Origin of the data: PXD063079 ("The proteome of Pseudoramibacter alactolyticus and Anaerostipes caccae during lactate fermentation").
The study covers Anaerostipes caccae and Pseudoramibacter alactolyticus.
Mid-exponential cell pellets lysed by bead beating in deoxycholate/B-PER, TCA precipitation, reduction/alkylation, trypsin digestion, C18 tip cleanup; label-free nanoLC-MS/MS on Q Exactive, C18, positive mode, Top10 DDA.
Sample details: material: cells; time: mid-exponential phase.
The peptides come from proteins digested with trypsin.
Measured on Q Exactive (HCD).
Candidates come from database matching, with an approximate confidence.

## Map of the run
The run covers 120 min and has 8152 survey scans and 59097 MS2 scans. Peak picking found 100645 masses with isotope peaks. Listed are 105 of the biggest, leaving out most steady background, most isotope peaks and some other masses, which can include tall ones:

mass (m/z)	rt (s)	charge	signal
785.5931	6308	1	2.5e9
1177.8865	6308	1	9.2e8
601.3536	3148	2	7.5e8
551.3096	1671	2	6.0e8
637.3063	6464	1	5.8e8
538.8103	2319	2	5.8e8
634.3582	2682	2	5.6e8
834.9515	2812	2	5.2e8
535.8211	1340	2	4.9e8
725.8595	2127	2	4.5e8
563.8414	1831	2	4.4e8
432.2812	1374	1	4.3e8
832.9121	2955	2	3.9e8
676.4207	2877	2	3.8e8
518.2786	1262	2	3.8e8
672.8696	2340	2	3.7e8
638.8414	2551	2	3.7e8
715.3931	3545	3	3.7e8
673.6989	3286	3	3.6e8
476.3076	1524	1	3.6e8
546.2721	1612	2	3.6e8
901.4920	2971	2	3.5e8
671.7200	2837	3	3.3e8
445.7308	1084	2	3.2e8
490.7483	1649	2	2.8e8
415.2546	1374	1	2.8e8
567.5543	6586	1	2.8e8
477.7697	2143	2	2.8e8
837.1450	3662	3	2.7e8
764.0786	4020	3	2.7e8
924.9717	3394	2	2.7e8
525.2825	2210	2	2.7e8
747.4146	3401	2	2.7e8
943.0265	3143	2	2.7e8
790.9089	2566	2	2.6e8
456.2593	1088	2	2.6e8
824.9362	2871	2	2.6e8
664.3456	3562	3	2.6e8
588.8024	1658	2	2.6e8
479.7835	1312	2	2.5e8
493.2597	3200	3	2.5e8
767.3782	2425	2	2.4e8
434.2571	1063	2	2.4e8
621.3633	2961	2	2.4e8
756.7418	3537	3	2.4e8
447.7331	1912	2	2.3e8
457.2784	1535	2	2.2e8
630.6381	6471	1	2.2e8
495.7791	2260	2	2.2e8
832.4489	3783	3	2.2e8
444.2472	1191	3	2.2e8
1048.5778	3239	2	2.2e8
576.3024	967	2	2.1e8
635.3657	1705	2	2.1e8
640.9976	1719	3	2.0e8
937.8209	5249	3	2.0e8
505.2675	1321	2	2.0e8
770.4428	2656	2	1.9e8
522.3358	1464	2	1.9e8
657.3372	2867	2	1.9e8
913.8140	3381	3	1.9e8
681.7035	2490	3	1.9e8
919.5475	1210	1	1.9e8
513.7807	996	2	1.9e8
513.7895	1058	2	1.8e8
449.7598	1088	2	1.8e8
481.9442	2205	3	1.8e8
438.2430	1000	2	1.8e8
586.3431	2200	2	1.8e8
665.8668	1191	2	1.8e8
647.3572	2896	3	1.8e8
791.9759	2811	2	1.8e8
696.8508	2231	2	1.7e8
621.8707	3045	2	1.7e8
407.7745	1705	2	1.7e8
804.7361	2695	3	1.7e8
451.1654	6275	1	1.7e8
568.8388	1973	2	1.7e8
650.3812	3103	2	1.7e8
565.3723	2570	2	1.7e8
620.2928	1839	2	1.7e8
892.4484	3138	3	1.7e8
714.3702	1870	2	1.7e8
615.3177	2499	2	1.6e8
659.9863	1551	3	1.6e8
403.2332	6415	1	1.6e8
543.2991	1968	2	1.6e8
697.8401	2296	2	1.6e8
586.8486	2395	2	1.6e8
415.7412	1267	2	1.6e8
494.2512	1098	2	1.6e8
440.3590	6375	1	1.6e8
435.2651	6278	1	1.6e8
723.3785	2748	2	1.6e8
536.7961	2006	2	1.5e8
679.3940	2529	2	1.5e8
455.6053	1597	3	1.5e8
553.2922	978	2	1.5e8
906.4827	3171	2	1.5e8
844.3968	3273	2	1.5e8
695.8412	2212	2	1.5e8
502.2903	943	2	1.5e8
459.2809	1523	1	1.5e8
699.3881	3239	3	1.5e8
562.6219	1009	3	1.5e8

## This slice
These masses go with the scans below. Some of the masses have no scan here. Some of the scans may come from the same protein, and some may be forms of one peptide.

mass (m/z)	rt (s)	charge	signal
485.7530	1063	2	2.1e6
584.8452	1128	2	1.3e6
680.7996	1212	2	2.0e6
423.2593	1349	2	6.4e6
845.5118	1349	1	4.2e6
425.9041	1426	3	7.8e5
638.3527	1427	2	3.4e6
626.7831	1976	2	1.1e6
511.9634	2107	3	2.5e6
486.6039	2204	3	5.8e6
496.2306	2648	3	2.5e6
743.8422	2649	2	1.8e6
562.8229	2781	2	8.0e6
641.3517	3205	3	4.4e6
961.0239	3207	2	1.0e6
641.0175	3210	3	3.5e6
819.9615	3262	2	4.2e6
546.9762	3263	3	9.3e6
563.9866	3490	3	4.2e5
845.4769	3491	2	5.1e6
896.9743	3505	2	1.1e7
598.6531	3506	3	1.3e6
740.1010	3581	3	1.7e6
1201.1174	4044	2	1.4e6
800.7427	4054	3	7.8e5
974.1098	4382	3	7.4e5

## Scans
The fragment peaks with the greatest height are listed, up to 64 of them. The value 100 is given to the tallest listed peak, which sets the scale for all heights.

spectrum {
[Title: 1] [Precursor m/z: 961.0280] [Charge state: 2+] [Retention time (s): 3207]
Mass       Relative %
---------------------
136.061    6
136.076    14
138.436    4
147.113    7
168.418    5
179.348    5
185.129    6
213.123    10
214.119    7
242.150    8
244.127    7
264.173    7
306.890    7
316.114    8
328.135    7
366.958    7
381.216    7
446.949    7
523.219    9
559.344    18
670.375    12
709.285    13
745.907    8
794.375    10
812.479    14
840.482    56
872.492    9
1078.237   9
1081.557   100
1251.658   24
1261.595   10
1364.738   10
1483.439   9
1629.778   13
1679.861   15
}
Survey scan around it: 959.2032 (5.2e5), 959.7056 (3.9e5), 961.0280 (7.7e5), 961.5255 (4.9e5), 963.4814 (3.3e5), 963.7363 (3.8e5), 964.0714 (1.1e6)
Best hit: KLAEDLGIPFYDGELLK
ID confidence: 0.90
Close rivals: n/a
Protein: Cytidylate kinase (ANACAC_01462, B0MD19, Anaerostipes caccae)
Interpreted peaks:
| m/z | ion |
|---|---|
| 1081.56 | y9 |
| 840.48 | b8 |
| 1251.66 | y11 |
| 559.34 | y5 |
| 1679.86 | y15 |
| 136.08 | imm Y |
| 709.29 | int(PFYDGE) |
| 670.38 | b6 |
| 1364.74 | y12 |
| 523.22 | int(PFYD) |
| 316.11 | int(AED) |
| 147.11 | y1 |
| 185.13 | int(LA) |

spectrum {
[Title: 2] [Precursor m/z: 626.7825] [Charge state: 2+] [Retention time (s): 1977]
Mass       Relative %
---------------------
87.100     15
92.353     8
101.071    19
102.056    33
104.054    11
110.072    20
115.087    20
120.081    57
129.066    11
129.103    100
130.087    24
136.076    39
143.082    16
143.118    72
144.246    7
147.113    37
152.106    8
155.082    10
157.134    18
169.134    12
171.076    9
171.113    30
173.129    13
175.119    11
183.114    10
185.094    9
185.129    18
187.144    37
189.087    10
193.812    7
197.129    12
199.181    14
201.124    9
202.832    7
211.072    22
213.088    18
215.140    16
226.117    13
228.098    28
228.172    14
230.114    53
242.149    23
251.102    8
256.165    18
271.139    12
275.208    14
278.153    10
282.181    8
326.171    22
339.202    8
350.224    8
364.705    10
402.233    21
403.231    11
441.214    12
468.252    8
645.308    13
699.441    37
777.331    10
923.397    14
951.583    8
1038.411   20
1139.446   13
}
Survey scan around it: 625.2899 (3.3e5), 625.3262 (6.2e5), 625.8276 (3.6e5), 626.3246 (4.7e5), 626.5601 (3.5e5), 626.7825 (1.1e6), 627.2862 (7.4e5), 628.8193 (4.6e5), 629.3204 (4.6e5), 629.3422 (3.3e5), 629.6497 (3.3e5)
Best hit: LTDYDGFYMK
ID confidence: 0.99
Close rivals: n/a
Protein: Riboflavin biosynthesis protein RibBA (ribA, B0MBI9, Anaerostipes caccae)
Interpreted peaks:
| m/z | ion |
|---|---|
| 129.10 | y1-H2O |
| 120.08 | imm F |
| 136.08 | imm Y |
| 147.11 | y1 |
| 187.14 | a2 |
| 130.09 | y1-NH3 |
| 215.14 | b2 |
| 923.40 | y7 |
| 645.31 | y5 |
| 197.13 | b2-H2O |
| 441.21 | y3 |
| 104.05 | imm M |
| 278.15 | y2 |

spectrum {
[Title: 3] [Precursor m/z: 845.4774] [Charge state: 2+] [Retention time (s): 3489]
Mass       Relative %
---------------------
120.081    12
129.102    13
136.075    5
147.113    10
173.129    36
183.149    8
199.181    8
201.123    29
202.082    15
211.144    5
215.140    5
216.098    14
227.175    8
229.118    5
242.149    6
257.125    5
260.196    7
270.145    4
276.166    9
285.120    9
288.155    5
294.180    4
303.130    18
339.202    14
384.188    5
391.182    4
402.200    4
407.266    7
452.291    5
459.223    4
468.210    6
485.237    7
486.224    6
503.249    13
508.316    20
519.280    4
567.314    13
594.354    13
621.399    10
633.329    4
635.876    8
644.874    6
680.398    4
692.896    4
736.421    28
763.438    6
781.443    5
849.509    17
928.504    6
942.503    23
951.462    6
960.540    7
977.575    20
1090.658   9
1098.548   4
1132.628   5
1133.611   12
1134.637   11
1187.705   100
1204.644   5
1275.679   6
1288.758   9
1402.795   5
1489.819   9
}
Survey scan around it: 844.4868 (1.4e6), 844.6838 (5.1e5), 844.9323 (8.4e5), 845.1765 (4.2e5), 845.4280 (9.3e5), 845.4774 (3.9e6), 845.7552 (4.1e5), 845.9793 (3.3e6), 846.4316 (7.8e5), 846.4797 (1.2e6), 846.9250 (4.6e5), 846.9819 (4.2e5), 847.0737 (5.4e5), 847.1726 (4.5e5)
Best hit: SLSNTPLQIDITFLK
ID confidence: 0.99
Close rivals: n/a
Protein: Homoserine O-acetyltransferase (metA, B0MAK1, Anaerostipes caccae)
Interpreted peaks:
| m/z | ion |
|---|---|
| 1187.71 | y10 |
| 173.13 | a2 |
| 201.12 | b2 |
| 736.42 | y6 |
| 977.58 | y8 |
| 508.32 | y4 |
| 303.13 | int(SNT) |
| 849.51 | y7 |
| 202.08 | int(SN) |
| 339.20 | int(PLQ) |
| 216.10 | int(NT) |
| 129.10 | y1-H2O |
| 594.35 | y10^2+ |
| 503.25 | b5 |
| 567.31 | int(PLQID) |
| 120.08 | imm F |
| 621.40 | y5 |
| 147.11 | y1 |
| 1090.66 | y9 |
| 1288.76 | y11 |
| 1489.82 | y13 |
| 285.12 | int(SNT-H2O) |
| 635.88 | y11-H2O^2+ |
| 183.15 | int(PL-CO) |
| 485.24 | b5-H2O |
| 407.27 | y3 |
| 260.20 | y2 |
| 960.54 | y8-NH3 |
| 242.15 | int(LQ) |
| 644.87 | y11^2+ |
| 486.22 | b5-NH3 |
| 452.29 | int(PLQI) |
| 288.16 | b3 |
| 1402.80 | y12 |
| 215.14 | int(IT) |
| 384.19 | b4-H2O |
| 229.12 | int(ID) |
| 211.14 | int(PL) |
| 680.40 | int(PLQIDI) |
| 692.90 | y12-H2O^2+ |
| 270.15 | b3-H2O |
| 402.20 | b4 |

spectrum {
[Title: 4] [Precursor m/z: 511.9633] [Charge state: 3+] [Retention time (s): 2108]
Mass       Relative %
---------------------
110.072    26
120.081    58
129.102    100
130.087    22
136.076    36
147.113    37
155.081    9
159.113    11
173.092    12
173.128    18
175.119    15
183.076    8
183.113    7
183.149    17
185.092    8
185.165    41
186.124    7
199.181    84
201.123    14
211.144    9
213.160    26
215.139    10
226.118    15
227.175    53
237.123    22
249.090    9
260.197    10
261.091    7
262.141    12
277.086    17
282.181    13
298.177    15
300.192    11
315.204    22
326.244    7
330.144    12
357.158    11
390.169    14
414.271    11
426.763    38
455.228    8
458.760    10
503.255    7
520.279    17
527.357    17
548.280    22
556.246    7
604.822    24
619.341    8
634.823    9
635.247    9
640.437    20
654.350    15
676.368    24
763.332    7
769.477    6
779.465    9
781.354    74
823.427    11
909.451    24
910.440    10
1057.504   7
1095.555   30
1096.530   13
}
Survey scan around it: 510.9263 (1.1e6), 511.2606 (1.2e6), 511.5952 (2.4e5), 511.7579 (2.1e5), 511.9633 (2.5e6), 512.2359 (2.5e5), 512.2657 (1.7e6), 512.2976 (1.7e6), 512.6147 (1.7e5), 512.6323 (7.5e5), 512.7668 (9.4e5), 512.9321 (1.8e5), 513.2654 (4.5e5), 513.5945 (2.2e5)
Best hit: IIVLSVKPQMYDK
ID confidence: 0.99
Close rivals: n/a
Protein: Pyrroline-5-carboxylate reductase (proC, B0M9S6, Anaerostipes caccae)
Interpreted peaks:
| m/z | ion |
|---|---|
| 129.10 | y1-H2O |
| 199.18 | a2 |
| 781.35 | y6 |
| 227.18 | b2 |
| 147.11 | y1 |
| 136.08 | imm Y |
| 1095.56 | y9 |
| 604.82 | y10^2+ |
| 909.45 | y7 |
| 130.09 | y1-NH3 |
| 548.28 | y9^2+ |
| 315.20 | int(SVK) |
| 654.35 | y11^2+ |
| 282.18 | int(VLS-H2O) |
| 262.14 | y2 |
| 300.19 | int(VLS) |
| 357.16 | int(PQM) |
| 635.25 | int(PQMYD) |
| 455.23 | y7^2+ |
| 556.25 | y4 |
| 326.24 | b3 |

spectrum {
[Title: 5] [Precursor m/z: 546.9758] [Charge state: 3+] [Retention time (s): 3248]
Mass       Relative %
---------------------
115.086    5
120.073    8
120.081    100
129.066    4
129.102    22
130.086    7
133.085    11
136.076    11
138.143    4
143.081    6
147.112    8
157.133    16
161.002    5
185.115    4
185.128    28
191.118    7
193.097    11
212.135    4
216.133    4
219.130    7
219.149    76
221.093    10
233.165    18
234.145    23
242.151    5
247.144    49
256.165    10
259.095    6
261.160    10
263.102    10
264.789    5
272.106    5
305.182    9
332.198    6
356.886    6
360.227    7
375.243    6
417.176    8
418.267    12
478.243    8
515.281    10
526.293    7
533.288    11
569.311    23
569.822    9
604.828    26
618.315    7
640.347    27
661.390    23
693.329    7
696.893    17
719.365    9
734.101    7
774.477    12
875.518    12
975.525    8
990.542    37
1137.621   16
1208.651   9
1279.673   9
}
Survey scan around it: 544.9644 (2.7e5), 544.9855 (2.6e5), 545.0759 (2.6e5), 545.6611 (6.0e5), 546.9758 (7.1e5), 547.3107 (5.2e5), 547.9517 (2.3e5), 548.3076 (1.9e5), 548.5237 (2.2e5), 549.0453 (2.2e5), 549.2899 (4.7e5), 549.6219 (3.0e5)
Best hit: VFLAAFDTIKDIASK
ID confidence: 0.99
Close rivals: n/a
Protein: Cytidylate kinase (ANACAC_01462, B0MD19, Anaerostipes caccae)
Interpreted peaks:
| m/z | ion |
|---|---|
| 120.08 | imm F |
| 219.15 | a2 |
| 247.14 | b2 |
| 990.54 | y9 |
| 185.13 | int(LA) |
| 640.35 | y12^2+ |
| 604.83 | y11^2+ |
| 234.15 | y2 |
| 569.31 | y10^2+ |
| 661.39 | y6 |
| 129.10 | y1-H2O |
| 233.17 | int(FL-CO) |
| 696.89 | y13^2+ |
| 157.13 | int(LA-CO) |
| 1137.62 | y10 |
| 418.27 | y4 |
| 774.48 | y7 |
| 875.52 | y8 |
| 533.29 | y5 |
| 256.17 | int(LAA) |
| 261.16 | int(FL) |
| 515.28 | y5-H2O |
| 263.10 | int(FD) |
| 1208.65 | y11 |
| 1279.67 | y12 |
| 305.18 | y3 |
| 147.11 | y1 |
| 130.09 | y1-NH3 |
| 360.23 | b3 |
| 332.20 | int(FLA) |
| 143.08 | int(AA) |
| 115.09 | int(AA-CO) |
| 216.13 | y2-H2O |

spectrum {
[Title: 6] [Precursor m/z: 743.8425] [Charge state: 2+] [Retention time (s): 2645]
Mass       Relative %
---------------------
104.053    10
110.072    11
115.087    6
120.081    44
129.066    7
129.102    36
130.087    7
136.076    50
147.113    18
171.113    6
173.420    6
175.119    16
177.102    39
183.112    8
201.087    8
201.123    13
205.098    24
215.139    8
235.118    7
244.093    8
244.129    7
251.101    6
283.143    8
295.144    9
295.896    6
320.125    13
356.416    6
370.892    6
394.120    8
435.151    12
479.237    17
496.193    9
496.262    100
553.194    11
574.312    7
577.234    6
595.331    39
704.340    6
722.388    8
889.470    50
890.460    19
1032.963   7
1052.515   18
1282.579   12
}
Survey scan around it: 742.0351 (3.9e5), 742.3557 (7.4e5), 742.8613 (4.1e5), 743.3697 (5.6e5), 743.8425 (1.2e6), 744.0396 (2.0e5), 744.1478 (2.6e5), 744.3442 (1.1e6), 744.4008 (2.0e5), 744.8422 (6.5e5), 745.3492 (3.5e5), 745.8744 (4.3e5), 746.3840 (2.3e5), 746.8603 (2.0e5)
Best hit: GFDDYFFVPHSR
ID confidence: 0.99
Close rivals: n/a
Protein: Homoserine O-acetyltransferase (metA, B0MAK1, Anaerostipes caccae)
Interpreted peaks:
| m/z | ion |
|---|---|
| 496.26 | y4 |
| 889.47 | y7 |
| 136.08 | imm Y |
| 120.08 | imm F |
| 595.33 | y5 |
| 177.10 | a2 |
| 205.10 | b2 |
| 479.24 | y4-NH3 |
| 175.12 | y1 |
| 320.13 | b3 |
| 1282.58 | y10 |
| 435.15 | b4 |
| 110.07 | imm H |
| 295.14 | int(FF) |
| 235.12 | int(PH) |

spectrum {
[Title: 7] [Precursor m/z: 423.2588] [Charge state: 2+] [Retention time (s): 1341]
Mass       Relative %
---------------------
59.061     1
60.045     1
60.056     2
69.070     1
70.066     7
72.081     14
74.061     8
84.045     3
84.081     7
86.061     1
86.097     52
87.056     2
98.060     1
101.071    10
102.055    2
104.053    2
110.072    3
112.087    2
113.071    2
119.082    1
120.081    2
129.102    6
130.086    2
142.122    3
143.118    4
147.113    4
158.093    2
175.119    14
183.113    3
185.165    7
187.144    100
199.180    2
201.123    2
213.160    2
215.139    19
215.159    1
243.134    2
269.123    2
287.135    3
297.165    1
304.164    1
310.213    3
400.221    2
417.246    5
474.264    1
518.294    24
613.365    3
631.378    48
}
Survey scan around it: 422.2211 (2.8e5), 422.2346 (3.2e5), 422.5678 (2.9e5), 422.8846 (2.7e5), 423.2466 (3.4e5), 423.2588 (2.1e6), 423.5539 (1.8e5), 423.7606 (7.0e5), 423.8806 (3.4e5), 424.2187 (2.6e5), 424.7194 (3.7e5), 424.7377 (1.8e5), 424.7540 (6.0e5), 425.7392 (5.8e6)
Best hit: TIITIER
ID confidence: 0.99
Close rivals: n/a
Protein: Cytidylate kinase (ANACAC_01462, B0MD19, Anaerostipes caccae)
Interpreted peaks:
| m/z | ion |
|---|---|
| 187.14 | a2 |
| 86.10 | imm L/I |
| 631.38 | y5 |
| 518.29 | y4 |
| 215.14 | b2 |
| 175.12 | y1 |
| 74.06 | a1 |
| 417.25 | y3 |
| 84.05 | imm E-H2O |
| 287.14 | y2-NH3 |
| 310.21 | b3-H2O |
| 613.37 | y5-H2O |
| 158.09 | y1-NH3 |
| 243.13 | int(IE) |
| 400.22 | y3-NH3 |
| 112.09 | imm R-NH3 |
| 102.06 | imm E |
| 304.16 | y2 |

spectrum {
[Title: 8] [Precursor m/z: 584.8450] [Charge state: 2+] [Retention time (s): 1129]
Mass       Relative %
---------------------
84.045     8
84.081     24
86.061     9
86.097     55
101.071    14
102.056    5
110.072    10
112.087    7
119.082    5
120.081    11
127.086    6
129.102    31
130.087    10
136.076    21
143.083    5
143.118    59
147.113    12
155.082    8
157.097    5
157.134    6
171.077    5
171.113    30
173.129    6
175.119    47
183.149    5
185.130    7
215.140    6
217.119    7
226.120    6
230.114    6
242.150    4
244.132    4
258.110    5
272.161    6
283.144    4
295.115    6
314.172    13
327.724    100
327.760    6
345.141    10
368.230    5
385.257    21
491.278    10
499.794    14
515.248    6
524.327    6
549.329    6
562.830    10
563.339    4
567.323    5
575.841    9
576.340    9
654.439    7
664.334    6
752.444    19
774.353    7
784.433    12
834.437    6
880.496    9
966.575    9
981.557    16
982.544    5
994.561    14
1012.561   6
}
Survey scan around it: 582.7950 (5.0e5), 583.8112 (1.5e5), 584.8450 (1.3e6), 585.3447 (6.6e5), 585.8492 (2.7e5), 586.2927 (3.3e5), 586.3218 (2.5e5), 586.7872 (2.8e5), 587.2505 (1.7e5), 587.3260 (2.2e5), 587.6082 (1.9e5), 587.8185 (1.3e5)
Best hit: AVTQDIRPLR
ID confidence: 0.99
Close rivals: n/a
Protein: Homoserine O-acetyltransferase (metA, B0MAK1, Anaerostipes caccae)
Interpreted peaks:
| m/z | ion |
|---|---|
| 327.72 | y5^2+ |
| 143.12 | a2 |
| 86.10 | imm L/I |
| 175.12 | y1 |
| 171.11 | b2 |
| 385.26 | y3 |
| 752.44 | y6-NH3 |
| 981.56 | y8-NH3 |
| 101.07 | imm Q |
| 994.56 | b9 |
| 499.79 | y8^2+ |
| 784.43 | b7 |
| 345.14 | int(TQD) |
| 491.28 | y8-NH3^2+ |
| 576.34 | prec-H2O^2+ M+1 |
| 966.58 | a9 |
| 575.84 | prec-H2O^2+ |
| 880.50 | y7-NH3 |
| 84.05 | imm Q-NH3 |
| 654.44 | y5 |
| 112.09 | imm R-NH3 |
| 524.33 | y4-NH3 |
| 515.25 | b5 |
| 230.11 | int(TQ) |
| 272.16 | b3 |
| 549.33 | y9^2+ |
| 368.23 | y3-NH3 |

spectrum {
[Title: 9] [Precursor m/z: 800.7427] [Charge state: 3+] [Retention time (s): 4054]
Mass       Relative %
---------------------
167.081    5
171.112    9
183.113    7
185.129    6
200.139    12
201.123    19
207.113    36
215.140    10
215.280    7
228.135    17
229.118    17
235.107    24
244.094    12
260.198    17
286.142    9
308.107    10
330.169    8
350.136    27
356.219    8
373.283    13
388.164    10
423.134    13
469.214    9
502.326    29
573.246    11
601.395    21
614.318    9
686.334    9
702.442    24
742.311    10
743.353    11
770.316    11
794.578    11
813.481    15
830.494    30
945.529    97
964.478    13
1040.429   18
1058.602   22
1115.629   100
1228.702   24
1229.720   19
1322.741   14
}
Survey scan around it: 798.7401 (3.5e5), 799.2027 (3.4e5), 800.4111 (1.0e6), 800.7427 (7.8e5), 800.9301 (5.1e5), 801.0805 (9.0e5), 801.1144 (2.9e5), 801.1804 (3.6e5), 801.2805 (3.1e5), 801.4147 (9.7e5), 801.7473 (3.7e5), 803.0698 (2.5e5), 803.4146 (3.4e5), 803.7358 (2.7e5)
Best hit: AYDFC(cam)INSSLLGIDQTVELIK with an M+1 precursor
ID confidence: 0.65
Close rivals: AYDFC(cam)IN(deam)SSLLGIDQTVELIK (prob. 0.35)
The extra dalton could be deamidation or an isotope peak.
Protein: Cytidylate kinase (ANACAC_01462, B0MD19, Anaerostipes caccae)
Interpreted peaks for the leading candidate:
| m/z | ion |
|---|---|
| 1115.63 | y10 |
| 945.53 | y8 |
| 207.11 | a2 |
| 830.49 | y7 |
| 502.33 | y4 |
| 350.14 | b3 |
| 235.11 | b2 |
| 1228.70 | y11 |
| 702.44 | y6 |
| 1058.60 | y9 |
| 601.40 | y5 |
| 201.12 | int(SL) |
| 1040.43 | b9-H2O |
| 228.14 | int(IN) |
| 260.20 | y2 |
| 229.12 | int(ID) |
| 813.48 | y7-NH3 |
| 423.13 | int(DFC(cam)) |
| 373.28 | y3 |
| 244.09 | int(DQ) |
| 200.14 | int(IN-CO) |
| 770.32 | b6 |
| 308.11 | int(FC(cam)) |
| 388.16 | int(C(cam)IN) |
| 171.11 | int(LG) |
| 286.14 | int(GID) |
| 356.22 | int(ELI) |
| 330.17 | int(TVE) |
| 183.11 | int(SL-H2O) |

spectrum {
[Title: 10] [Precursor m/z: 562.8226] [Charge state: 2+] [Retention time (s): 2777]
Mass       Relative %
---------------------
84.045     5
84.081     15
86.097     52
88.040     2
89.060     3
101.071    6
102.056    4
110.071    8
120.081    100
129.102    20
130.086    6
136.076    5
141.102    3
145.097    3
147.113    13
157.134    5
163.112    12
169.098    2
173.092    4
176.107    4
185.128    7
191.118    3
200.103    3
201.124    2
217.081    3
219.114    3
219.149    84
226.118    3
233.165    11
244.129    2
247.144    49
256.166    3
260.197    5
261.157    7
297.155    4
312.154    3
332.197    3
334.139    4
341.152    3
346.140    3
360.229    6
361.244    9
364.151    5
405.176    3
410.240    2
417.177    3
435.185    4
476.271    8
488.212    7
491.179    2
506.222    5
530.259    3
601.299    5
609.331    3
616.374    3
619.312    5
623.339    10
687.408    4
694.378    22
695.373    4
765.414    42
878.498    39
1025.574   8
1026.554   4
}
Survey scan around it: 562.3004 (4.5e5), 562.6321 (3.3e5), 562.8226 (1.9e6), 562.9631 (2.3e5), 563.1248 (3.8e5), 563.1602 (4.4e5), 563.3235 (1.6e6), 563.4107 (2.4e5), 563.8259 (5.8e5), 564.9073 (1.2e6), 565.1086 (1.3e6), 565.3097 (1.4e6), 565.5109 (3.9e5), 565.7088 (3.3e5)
Against scan 5, the neutral mass is about 514.27 Da lighter. Recurring here: that scan's b2, b3 and y1. Moved by the same mass: that scan's y7 to 260.20 (y2 here), y8 to 361.24 (y3 here), y9 to 476.27 (y4 here), y10 to 623.34 (y5 here), y11 to 694.38 (y6 here).
Best hit: VFLAAFDTIK
ID confidence: 0.99
Close rivals: n/a
Protein: Cytidylate kinase (ANACAC_01462, B0MD19, Anaerostipes caccae)
Interpreted peaks:
| m/z | ion |
|---|---|
| 120.08 | imm F |
| 219.15 | a2 |
| 86.10 | imm L/I |
| 247.14 | b2 |
| 765.41 | y7 |
| 878.50 | y8 |
| 694.38 | y6 |
| 129.10 | y1-H2O |
| 84.08 | imm K-NH3 |
| 147.11 | y1 |
| 233.17 | int(FL-CO) |
| 623.34 | y5 |
| 361.24 | y3 |
| 476.27 | y4 |
| 1025.57 | y9 |
| 261.16 | int(FL) |
| 185.13 | int(LA) |
| 360.23 | b3 |
| 130.09 | y1-NH3 |
| 260.20 | y2 |
| 157.13 | int(LA-CO) |
| 364.15 | int(FDT) |
| 334.14 | int(AFD) |
| 435.19 | int(AFDT) |
| 256.17 | int(LAA) |
| 332.20 | int(FLA) |
| 219.11 | int(AF) |
| 346.14 | int(FDT-H2O) |
| 217.08 | int(DT) |
| 405.18 | int(AAFD) |
| 191.12 | int(AF-CO) |
| 88.04 | imm D |

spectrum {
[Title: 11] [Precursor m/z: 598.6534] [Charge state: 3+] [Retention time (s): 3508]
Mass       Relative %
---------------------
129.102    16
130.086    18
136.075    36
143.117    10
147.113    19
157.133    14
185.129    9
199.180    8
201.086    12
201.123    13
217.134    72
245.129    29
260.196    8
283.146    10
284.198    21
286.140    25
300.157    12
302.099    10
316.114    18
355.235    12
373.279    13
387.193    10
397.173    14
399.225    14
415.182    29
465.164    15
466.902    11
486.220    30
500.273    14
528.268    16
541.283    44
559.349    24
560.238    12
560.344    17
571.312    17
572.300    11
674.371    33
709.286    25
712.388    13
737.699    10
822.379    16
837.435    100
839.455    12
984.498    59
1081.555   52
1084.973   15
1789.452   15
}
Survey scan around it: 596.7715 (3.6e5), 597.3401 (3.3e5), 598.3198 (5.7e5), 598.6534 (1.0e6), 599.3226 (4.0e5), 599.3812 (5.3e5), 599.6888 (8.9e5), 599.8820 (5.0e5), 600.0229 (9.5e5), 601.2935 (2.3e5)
Best hit: LAEDLGIPFYDGELLK with an M+1 precursor
ID confidence: 0.99
Close rivals: n/a
Protein: Cytidylate kinase (ANACAC_01462, B0MD19, Anaerostipes caccae)
Interpreted peaks:
| m/z | ion |
|---|---|
| 837.44 | y7 |
| 217.13 | int(PF-CO) |
| 984.50 | y8 |
| 1081.56 | y9 |
| 541.28 | y9^2+ |
| 136.08 | imm Y |
| 674.37 | y6 |
| 415.18 | int(EDLG) |
| 245.13 | int(PF) |
| 286.14 | int(DLG) |
| 709.29 | int(PFYDGE) |
| 559.35 | y5 |
| 284.20 | int(LGI) |
| 147.11 | y1 |
| 316.11 | int(AED) |
| 130.09 | y1-NH3 |
| 129.10 | y1-H2O |
| 465.16 | int(YDGE) |
| 157.13 | a2 |
| 399.23 | int(DLGI) |
| 373.28 | y3 |
| 712.39 | b7 |
| 300.16 | int(GEL) |
| 201.09 | int(AE) |
| 302.10 | int(DGE) |
| 185.13 | b2 |
| 260.20 | y2 |

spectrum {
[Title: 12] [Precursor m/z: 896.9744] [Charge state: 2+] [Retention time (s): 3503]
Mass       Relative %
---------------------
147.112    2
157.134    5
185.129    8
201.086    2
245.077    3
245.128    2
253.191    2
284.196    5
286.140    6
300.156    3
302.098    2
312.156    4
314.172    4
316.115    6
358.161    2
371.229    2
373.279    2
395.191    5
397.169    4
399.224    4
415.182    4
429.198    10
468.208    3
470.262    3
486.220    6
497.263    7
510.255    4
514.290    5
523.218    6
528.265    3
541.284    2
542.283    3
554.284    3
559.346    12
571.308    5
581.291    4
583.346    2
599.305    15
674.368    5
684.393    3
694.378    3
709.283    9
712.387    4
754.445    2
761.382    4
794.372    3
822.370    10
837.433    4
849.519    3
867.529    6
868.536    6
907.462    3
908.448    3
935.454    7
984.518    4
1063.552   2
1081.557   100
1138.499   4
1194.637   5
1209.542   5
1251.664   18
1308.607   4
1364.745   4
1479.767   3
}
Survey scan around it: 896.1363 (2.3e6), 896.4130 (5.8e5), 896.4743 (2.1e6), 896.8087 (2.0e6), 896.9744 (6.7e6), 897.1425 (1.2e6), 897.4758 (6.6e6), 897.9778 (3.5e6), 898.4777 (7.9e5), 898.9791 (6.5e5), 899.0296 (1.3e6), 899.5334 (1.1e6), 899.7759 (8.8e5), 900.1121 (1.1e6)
Compared with scan 1, this peptide measures about 128.11 Da lighter. The peaks in common include that scan's y1, y5, y9, y11 and y12. Moved by the same mass: that scan's b8 to 712.39 (b7 here).
Best hit: LAEDLGIPFYDGELLK
ID confidence: 0.99
Close rivals: n/a
Protein: Cytidylate kinase (ANACAC_01462, B0MD19, Anaerostipes caccae)
Interpreted peaks:
| m/z | ion |
|---|---|
| 1081.56 | y9 |
| 1251.66 | y11 |
| 599.31 | b6 |
| 559.35 | y5 |
| 429.20 | b4 |
| 709.28 | int(PFYDGE) |
| 185.13 | b2 |
| 523.22 | int(PFYD) |
| 286.14 | int(DLG) |
| 316.12 | int(AED) |
| 284.20 | int(LGI) |
| 1194.64 | y10 |
| 514.29 | a5 |
| 571.31 | a6 |
| 674.37 | y6 |
| 157.13 | a2 |
| 581.29 | b6-H2O |
| 837.43 | y7 |
| 712.39 | b7 |
| 1364.75 | y12 |
| 415.18 | int(EDLG) |
| 399.22 | int(DLGI) |
| 984.52 | y8 |
| 314.17 | b3 |
| 245.08 | int(ED) |
| 684.39 | a7 |
| 300.16 | int(GEL) |
| 694.38 | b7-H2O |
| 1479.77 | y13 |
| 542.28 | b5 |
| 245.13 | int(PF) |
| 373.28 | y3 |
| 358.16 | int(EDL) |
| 302.10 | int(DGE) |
| 541.28 | y9^2+ |
| 201.09 | int(AE) |
| 1063.55 | y9-H2O |
| 147.11 | y1 |

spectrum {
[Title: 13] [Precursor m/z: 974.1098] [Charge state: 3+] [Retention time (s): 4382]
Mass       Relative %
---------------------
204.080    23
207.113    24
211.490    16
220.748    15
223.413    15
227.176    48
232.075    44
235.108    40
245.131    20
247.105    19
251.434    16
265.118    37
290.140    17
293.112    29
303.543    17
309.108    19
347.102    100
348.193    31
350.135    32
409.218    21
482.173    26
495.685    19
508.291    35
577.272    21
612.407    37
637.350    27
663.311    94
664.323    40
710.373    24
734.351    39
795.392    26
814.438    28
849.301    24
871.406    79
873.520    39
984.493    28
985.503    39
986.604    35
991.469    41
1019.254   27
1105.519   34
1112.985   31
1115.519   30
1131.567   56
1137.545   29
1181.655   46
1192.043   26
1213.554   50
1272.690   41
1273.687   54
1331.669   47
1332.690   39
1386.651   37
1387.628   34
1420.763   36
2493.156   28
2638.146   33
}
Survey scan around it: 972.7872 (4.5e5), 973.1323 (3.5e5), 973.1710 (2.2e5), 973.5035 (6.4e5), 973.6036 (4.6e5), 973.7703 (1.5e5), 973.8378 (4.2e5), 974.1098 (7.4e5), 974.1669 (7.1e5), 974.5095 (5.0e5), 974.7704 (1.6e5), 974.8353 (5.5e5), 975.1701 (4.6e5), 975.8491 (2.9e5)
Best hit: C(cam)ADYALEDFDNC(cam)LSIFIHAPFEDR with an M+2 precursor
ID confidence: 0.80
Close rivals: C(cam)ADYALEDFDN(deam)C(cam)LSIFIHAPFEDR with an M+1 precursor (prob. 0.05)
The extra dalton could be deamidation or an isotope peak.
Protein: Cytidylate kinase (ANACAC_01462, B0MD19, Anaerostipes caccae)
Interpreted peaks for the leading candidate:
| m/z | ion |
|---|---|
| 347.10 | b3 |
| 663.31 | y5 |
| 871.41 | y7 |
| 1131.57 | y9 |
| 1331.67 | y11 |
| 232.08 | b2 |
| 985.50 | y8 M+1 |
| 734.35 | y6 |
| 350.14 | int(ADY) |
| 1112.99 | y18^2+ |
| 348.19 | int(YAL) |
| 984.49 | y8 |
| 204.08 | a2 |
| 290.14 | y2 |

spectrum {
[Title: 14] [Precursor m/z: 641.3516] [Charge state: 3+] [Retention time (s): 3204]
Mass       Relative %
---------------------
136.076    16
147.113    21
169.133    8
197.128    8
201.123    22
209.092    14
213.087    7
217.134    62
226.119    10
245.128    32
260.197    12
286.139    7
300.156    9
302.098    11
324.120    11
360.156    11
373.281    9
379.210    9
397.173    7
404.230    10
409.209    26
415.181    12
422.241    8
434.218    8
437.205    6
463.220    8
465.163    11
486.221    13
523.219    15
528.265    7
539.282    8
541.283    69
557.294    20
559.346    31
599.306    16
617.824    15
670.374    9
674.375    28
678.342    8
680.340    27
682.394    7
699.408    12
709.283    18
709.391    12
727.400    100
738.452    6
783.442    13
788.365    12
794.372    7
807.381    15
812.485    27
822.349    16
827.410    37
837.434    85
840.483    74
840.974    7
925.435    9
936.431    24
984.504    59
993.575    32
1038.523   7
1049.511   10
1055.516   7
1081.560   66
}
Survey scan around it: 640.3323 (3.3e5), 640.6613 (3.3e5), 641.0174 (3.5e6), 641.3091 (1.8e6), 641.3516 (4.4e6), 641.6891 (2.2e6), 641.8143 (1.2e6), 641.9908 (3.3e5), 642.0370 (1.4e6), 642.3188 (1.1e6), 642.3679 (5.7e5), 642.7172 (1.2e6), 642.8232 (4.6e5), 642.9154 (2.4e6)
Best hit: KLAEDLGIPFYDGELLK with an M+1 precursor
ID confidence: 0.99
Close rivals: n/a
Protein: Cytidylate kinase (ANACAC_01462, B0MD19, Anaerostipes caccae)
Interpreted peaks:
| m/z | ion |
|---|---|
| 727.40 | b7 |
| 837.43 | y7 |
| 840.48 | b8 |
| 541.28 | y9^2+ |
| 1081.56 | y9 |
| 217.13 | int(PF-CO) |
| 984.50 | y8 |
| 245.13 | int(PF) |
| 559.35 | y5 |
| 674.38 | y6 |
| 812.49 | a8 |
| 147.11 | y1 |
| 557.29 | b5 |
| 709.28 | int(PFYDGE) |
| 136.08 | imm Y |
| 617.82 | y11-NH3^2+ |
| 523.22 | int(PFYD) |
| 699.41 | a7 |
| 709.39 | b7-H2O |
| 415.18 | int(EDLG) |
| 260.20 | y2 |
| 465.16 | int(YDGE) |
| 302.10 | int(DGE) |
| 300.16 | int(GEL) |
| 373.28 | y3 |
| 670.37 | b6 |
| 539.28 | b5-H2O |
| 286.14 | int(DLG) |

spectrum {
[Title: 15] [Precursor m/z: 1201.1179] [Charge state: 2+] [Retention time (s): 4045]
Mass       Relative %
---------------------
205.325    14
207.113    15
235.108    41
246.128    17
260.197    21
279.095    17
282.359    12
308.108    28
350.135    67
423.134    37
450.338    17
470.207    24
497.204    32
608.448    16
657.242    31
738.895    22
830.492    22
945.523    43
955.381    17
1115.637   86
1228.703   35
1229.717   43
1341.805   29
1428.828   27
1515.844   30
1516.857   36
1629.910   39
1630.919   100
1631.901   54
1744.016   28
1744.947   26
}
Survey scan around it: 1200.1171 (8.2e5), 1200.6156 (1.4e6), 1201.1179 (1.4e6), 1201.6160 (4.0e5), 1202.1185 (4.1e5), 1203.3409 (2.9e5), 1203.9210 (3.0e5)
Best hit: AYDFC(cam)INSSLLGIDQTVELIK with an M+2 precursor
ID confidence: 0.99
Close rivals: n/a
Protein: Cytidylate kinase (ANACAC_01462, B0MD19, Anaerostipes caccae)
Interpreted peaks:
| m/z | ion |
|---|---|
| 1630.92 | y15 M+1 |
| 1115.64 | y10 |
| 350.14 | b3 |
| 945.52 | y8 |
| 235.11 | b2 |
| 1629.91 | y15 |
| 423.13 | int(DFC(cam)) |
| 1516.86 | y14 M+1 |
| 1228.70 | y11 |
| 497.20 | b4 |
| 657.24 | b5 |
| 1515.84 | y14 |
| 1341.81 | y12 |
| 308.11 | int(FC(cam)) |
| 1428.83 | y13 |
| 830.49 | y7 |
| 260.20 | y2 |
| 279.10 | int(YD) |
| 207.11 | a2 |

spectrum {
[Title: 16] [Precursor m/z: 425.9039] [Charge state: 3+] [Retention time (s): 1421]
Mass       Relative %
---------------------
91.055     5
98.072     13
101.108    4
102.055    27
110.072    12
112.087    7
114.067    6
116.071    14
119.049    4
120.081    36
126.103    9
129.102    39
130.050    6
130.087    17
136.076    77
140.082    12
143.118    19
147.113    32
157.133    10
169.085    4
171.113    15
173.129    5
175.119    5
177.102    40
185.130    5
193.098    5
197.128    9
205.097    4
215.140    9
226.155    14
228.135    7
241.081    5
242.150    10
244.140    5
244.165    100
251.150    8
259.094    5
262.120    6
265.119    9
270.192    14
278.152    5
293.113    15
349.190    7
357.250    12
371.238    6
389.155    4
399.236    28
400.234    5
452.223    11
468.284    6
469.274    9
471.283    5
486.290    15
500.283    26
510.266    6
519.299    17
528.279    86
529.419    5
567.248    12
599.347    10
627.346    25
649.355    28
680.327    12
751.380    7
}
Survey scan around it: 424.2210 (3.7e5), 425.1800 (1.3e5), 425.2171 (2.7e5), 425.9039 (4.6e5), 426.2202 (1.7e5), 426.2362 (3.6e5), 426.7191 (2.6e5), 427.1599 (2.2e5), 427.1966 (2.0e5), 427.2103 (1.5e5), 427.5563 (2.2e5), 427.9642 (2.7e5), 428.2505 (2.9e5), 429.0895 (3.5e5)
Best hit: RIEEVYEIPK
ID confidence: 0.99
Close rivals: n/a
Protein: Cytidylate kinase (ANACAC_01462, B0MD19, Anaerostipes caccae)
Interpreted peaks:
| m/z | ion |
|---|---|
| 244.17 | y2 |
| 528.28 | b4 |
| 136.08 | imm Y |
| 129.10 | y1-H2O |
| 147.11 | y1 |
| 649.36 | y5 |
| 399.24 | b3 |
| 102.06 | imm E |
| 500.28 | a4 |
| 627.35 | b5 |
| 130.09 | y1-NH3 |
| 293.11 | int(YE) |
| 486.29 | y4 |
| 270.19 | b2 |
| 226.16 | y2-H2O |
| 357.25 | y3 |
| 599.35 | a5 |
| 265.12 | int(YE-CO) |
| 112.09 | imm R-NH3 |
| 468.28 | y4-H2O |
| 510.27 | b4-H2O |
| 371.24 | a3 |
| 241.08 | int(EE-H2O) |
| 259.09 | int(EE) |
| 101.11 | imm K |

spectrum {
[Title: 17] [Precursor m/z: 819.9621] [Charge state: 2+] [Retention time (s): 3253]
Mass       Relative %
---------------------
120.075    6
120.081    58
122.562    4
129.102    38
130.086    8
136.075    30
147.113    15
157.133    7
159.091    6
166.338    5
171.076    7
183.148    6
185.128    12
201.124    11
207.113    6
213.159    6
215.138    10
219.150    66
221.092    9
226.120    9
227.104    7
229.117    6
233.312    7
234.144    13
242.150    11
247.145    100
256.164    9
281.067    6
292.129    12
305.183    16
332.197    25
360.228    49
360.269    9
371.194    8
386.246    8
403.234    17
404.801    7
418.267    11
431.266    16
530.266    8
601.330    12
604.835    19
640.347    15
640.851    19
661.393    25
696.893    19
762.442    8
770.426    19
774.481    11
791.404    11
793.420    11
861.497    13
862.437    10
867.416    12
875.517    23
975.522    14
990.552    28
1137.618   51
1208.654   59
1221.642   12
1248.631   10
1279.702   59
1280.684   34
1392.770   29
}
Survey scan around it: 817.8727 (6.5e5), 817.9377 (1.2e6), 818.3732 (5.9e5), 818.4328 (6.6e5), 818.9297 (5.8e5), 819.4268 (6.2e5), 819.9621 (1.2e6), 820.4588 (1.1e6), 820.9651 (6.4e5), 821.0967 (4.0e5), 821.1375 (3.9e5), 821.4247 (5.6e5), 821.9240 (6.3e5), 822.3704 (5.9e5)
The same neutral mass as scan 5, at another charge and at about the same time. Recurring here: that scan's y8, y9, y10, y11, y11^2+, y12, y12^2+ and y13^2+.
Best hit: VFLAAFDTIKDIASK
ID confidence: 0.99
Close rivals: n/a
Protein: Cytidylate kinase (ANACAC_01462, B0MD19, Anaerostipes caccae)
Interpreted peaks:
| m/z | ion |
|---|---|
| 247.15 | b2 |
| 219.15 | a2 |
| 1208.65 | y11 |
| 1279.70 | y12 |
| 120.08 | imm F |
| 1137.62 | y10 |
| 360.23 | b3 |
| 129.10 | y1-H2O |
| 1392.77 | y13 |
| 990.55 | y9 |
| 661.39 | y6 |
| 332.20 | int(FLA) |
| 875.52 | y8 |
| 604.84 | y11^2+ |
| 640.85 | y12^2+ M+1 |
| 770.43 | y14^2+ |
| 696.89 | y13^2+ |
| 403.23 | int(FLAA) |
| 305.18 | y3 |
| 431.27 | b4 |
| 147.11 | y1 |
| 640.35 | y12^2+ |
| 234.14 | y2 |
| 185.13 | int(LA) |
| 1221.64 | b11 |
| 774.48 | y7 |
| 201.12 | int(DI-CO) |
| 418.27 | y4 |
| 215.14 | int(TI) |
| 256.16 | int(LAA) |
| 130.09 | y1-NH3 |
| 157.13 | int(LA-CO) |
| 229.12 | int(DI) |

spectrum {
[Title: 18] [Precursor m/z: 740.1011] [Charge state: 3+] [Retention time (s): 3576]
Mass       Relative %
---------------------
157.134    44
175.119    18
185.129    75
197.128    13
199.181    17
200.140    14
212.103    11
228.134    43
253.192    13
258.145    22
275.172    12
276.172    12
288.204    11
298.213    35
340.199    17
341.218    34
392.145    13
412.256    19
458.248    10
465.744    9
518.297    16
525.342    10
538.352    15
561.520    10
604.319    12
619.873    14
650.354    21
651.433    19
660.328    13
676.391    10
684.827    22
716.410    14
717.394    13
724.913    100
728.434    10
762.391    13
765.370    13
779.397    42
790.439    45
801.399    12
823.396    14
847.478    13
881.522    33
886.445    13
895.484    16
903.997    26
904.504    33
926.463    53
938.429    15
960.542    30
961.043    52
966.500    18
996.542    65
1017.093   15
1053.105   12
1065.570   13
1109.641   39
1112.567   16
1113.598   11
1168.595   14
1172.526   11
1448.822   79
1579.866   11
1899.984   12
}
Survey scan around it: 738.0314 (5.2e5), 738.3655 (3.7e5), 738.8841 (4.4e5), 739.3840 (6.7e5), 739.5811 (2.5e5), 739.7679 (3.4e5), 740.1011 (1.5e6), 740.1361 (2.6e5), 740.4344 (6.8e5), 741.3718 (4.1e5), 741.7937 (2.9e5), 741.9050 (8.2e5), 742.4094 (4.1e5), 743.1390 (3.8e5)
Best hit: IAILNLMPNKLDTELHLLR with an M+1 precursor
ID confidence: 0.99
Close rivals: n/a
Protein: Homoserine O-acetyltransferase (metA, B0MAK1, Anaerostipes caccae)
Interpreted peaks:
| m/z | ion |
|---|---|
| 724.91 | y12^2+ |
| 1448.82 | y12 |
| 185.13 | b2 |
| 996.54 | y8 |
| 961.04 | y16^2+ M+1 |
| 790.44 | y13^2+ |
| 157.13 | a2 |
| 228.13 | int(LN) |
| 1109.64 | y9 |
| 298.21 | b3 |
| 341.22 | int(ILN) |
| 881.52 | y7 |
| 904.50 | y15^2+ M+1 |
| 960.54 | y16^2+ |
| 904.00 | y15^2+ |
| 412.26 | int(AILN) |
| 651.43 | y5 |
| 175.12 | y1 |
| 340.20 | int(PNK) |
| 895.48 | y15-NH3^2+ |
| 1017.09 | y17^2+ |
| 538.35 | y4 |
| 200.14 | int(LN-CO) |
| 716.41 | y12-NH3^2+ |
| 212.10 | int(PN) |
| 1579.87 | y13 |
| 288.20 | y2 |
| 525.34 | b5 |
| 676.39 | y11^2+ |

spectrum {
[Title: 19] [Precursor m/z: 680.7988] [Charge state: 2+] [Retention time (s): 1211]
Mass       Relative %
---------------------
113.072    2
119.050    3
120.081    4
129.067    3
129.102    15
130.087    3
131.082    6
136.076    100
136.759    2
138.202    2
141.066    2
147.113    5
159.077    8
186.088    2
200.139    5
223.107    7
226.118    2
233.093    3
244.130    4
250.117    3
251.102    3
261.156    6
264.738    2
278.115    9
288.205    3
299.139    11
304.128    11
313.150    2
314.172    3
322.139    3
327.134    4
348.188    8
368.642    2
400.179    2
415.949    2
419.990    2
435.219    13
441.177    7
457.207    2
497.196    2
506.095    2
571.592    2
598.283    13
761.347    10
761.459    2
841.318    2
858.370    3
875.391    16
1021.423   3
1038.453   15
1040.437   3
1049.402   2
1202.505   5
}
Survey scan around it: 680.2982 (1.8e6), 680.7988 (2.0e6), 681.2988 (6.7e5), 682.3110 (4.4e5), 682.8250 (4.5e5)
Best hit: ASYYNYYSSNK with an M+1 precursor
ID confidence: 0.99
Close rivals: n/a
Protein: Cytidylate kinase (ANACAC_01462, B0MD19, Anaerostipes caccae)
Interpreted peaks:
| m/z | ion |
|---|---|
| 136.08 | imm Y |
| 875.39 | y7 |
| 1038.45 | y8 |
| 129.10 | y1-H2O |
| 598.28 | y5 |
| 435.22 | y4 |
| 304.13 | b3-H2O |
| 299.14 | int(YY-CO) |
| 761.35 | y6 |
| 278.12 | int(YN) |
| 348.19 | y3 |
| 159.08 | b2 |
| 441.18 | int(YYN) |
| 223.11 | int(SY-CO) |
| 261.16 | y2 |
| 131.08 | a2 |
| 147.11 | y1 |
| 244.13 | y2-NH3 |
| 327.13 | int(YY) |
| 858.37 | y7-NH3 |
| 251.10 | int(SY) |
| 130.09 | y1-NH3 |
| 1021.42 | y8-NH3 |
| 322.14 | b3 |
| 250.12 | int(YN-CO) |
| 233.09 | int(SY-H2O) |
| 141.07 | b2-H2O |

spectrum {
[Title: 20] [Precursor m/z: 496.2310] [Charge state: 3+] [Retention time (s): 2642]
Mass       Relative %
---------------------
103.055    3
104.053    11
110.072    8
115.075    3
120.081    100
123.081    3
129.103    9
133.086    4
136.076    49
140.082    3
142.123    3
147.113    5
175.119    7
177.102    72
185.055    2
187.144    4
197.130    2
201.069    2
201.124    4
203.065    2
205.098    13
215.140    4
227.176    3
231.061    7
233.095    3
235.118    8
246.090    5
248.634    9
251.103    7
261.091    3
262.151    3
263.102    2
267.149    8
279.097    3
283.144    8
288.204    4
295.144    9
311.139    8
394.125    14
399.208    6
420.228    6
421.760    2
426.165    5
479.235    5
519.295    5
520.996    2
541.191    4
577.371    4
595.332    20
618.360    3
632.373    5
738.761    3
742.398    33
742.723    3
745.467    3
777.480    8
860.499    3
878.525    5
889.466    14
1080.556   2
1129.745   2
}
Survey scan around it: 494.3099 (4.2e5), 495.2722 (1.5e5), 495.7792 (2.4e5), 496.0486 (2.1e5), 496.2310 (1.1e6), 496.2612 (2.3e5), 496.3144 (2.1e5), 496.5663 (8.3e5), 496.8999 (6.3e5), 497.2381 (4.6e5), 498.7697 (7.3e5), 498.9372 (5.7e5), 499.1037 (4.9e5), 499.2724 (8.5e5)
The same neutral mass as scan 6, at another charge and at about the same time. Recurring here: scan 6's b2, y1, y5 and y7.
Best hit: GFDDYFFVPHSR
ID confidence: 0.99
Close rivals: n/a
Protein: Homoserine O-acetyltransferase (metA, B0MAK1, Anaerostipes caccae)
Interpreted peaks:
| m/z | ion |
|---|---|
| 120.08 | imm F |
| 177.10 | a2 |
| 136.08 | imm Y |
| 742.40 | y6 |
| 595.33 | y5 |
| 889.47 | y7 |
| 394.13 | int(DDY) |
| 205.10 | b2 |
| 295.14 | int(FF) |
| 248.63 | y4^2+ |
| 311.14 | int(YF) |
| 235.12 | int(PH) |
| 110.07 | imm H |
| 283.14 | int(YF-CO) |
| 267.15 | int(FF-CO) |
| 231.06 | int(DD) |
| 251.10 | int(DY-CO) |
| 175.12 | y1 |
| 399.21 | y3 |
| 479.24 | y4-NH3 |
| 426.17 | int(DYF) |
| 541.19 | int(FDDY) |
| 279.10 | int(DY) |
| 262.15 | y2 |
| 203.07 | int(DD-CO) |
| 197.13 | int(VP) |
| 263.10 | int(FD) |

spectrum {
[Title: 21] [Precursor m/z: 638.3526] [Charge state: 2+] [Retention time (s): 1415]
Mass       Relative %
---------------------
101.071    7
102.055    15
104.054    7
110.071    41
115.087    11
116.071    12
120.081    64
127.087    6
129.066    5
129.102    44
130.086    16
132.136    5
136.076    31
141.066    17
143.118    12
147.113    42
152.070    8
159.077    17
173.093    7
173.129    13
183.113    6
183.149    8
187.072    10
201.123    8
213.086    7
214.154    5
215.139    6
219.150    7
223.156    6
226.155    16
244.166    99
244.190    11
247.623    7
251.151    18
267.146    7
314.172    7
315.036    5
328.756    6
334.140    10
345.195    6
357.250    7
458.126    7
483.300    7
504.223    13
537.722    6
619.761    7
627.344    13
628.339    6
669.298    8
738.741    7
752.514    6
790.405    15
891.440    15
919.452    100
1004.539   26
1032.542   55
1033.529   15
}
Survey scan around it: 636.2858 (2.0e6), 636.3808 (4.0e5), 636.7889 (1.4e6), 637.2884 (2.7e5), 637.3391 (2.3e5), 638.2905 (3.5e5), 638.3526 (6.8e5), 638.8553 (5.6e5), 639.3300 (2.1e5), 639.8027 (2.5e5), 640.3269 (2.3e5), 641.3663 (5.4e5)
Same neutral mass as scan 16, at another charge and at about the same time. Recurring here: that scan's b5, y1, y2 and y3.
Best hit: RIEEVYEIPK
ID confidence: 0.99
Close rivals: n/a
Protein: Cytidylate kinase (ANACAC_01462, B0MD19, Anaerostipes caccae)
Interpreted peaks:
| m/z | ion |
|---|---|
| 919.45 | b7 |
| 244.17 | y2 |
| 1032.54 | b8 |
| 129.10 | y1-H2O |
| 147.11 | y1 |
| 136.08 | imm Y |
| 1004.54 | a8 |
| 226.16 | y2-H2O |
| 130.09 | y1-NH3 |
| 790.41 | b6 |
| 102.06 | imm E |
| 627.34 | b5 |
| 314.17 | b5^2+ |
| 357.25 | y3 |

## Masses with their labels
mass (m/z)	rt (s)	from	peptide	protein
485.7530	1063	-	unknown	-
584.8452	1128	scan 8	AVTQDIRPLR	metA
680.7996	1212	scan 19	ASYYNYYSSNK with an M+1 precursor	Cytidylate kinase (B0MD19)
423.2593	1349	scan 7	TIITIER	Cytidylate kinase (B0MD19)
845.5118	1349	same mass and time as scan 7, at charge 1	TIITIER	Cytidylate kinase (B0MD19)
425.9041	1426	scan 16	RIEEVYEIPK	Cytidylate kinase (B0MD19)
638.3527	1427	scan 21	RIEEVYEIPK	Cytidylate kinase (B0MD19)
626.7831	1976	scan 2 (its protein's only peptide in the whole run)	LTDYDGFYMK	ribA (rests on one peptide)
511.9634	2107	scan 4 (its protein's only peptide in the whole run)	IIVLSVKPQMYDK	proC (rests on one peptide)
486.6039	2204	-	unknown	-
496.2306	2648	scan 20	GFDDYFFVPHSR	metA
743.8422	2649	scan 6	GFDDYFFVPHSR	metA
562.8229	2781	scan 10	VFLAAFDTIK	Cytidylate kinase (B0MD19)
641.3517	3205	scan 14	KLAEDLGIPFYDGELLK with an M+1 precursor	Cytidylate kinase (B0MD19)
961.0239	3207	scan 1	KLAEDLGIPFYDGELLK	Cytidylate kinase (B0MD19)
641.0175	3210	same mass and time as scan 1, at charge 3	KLAEDLGIPFYDGELLK	Cytidylate kinase (B0MD19)
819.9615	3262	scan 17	VFLAAFDTIKDIASK	Cytidylate kinase (B0MD19)
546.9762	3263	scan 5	VFLAAFDTIKDIASK	Cytidylate kinase (B0MD19)
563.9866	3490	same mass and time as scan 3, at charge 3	SLSNTPLQIDITFLK	metA
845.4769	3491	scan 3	SLSNTPLQIDITFLK	metA
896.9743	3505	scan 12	LAEDLGIPFYDGELLK	Cytidylate kinase (B0MD19)
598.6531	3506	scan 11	LAEDLGIPFYDGELLK with an M+1 precursor	Cytidylate kinase (B0MD19)
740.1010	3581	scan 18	IAILNLMPNKLDTELHLLR with an M+1 precursor	metA
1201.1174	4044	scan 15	AYDFC(cam)INSSLLGIDQTVELIK with an M+2 precursor	Cytidylate kinase (B0MD19)
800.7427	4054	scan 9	AYDFC(cam)INSSLLGIDQTVELIK with an M+1 precursor (uncertain)	Cytidylate kinase (B0MD19)
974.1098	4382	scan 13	C(cam)ADYALEDFDNC(cam)LSIFIHAPFEDR with an M+2 precursor (uncertain)	Cytidylate kinase (B0MD19)

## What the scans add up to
- Scans 1, 5, 7, 9, 10, 11, 12, 13, 14, 15, 16, 17, 19 and 21: 9 peptides of Cytidylate kinase (ANACAC_01462, B0MD19, Anaerostipes caccae). These scans cover residues 24-30, 42-58, 108-122, 131-154, 157-166, 181-191 and 197-217 of its 225 residues.
- Scans 3, 6, 8, 18 and 20: 4 peptides of Homoserine O-acetyltransferase (metA, B0MAK1, Anaerostipes caccae). These scans cover residues 28-71 and 182-193 of its 301 residues.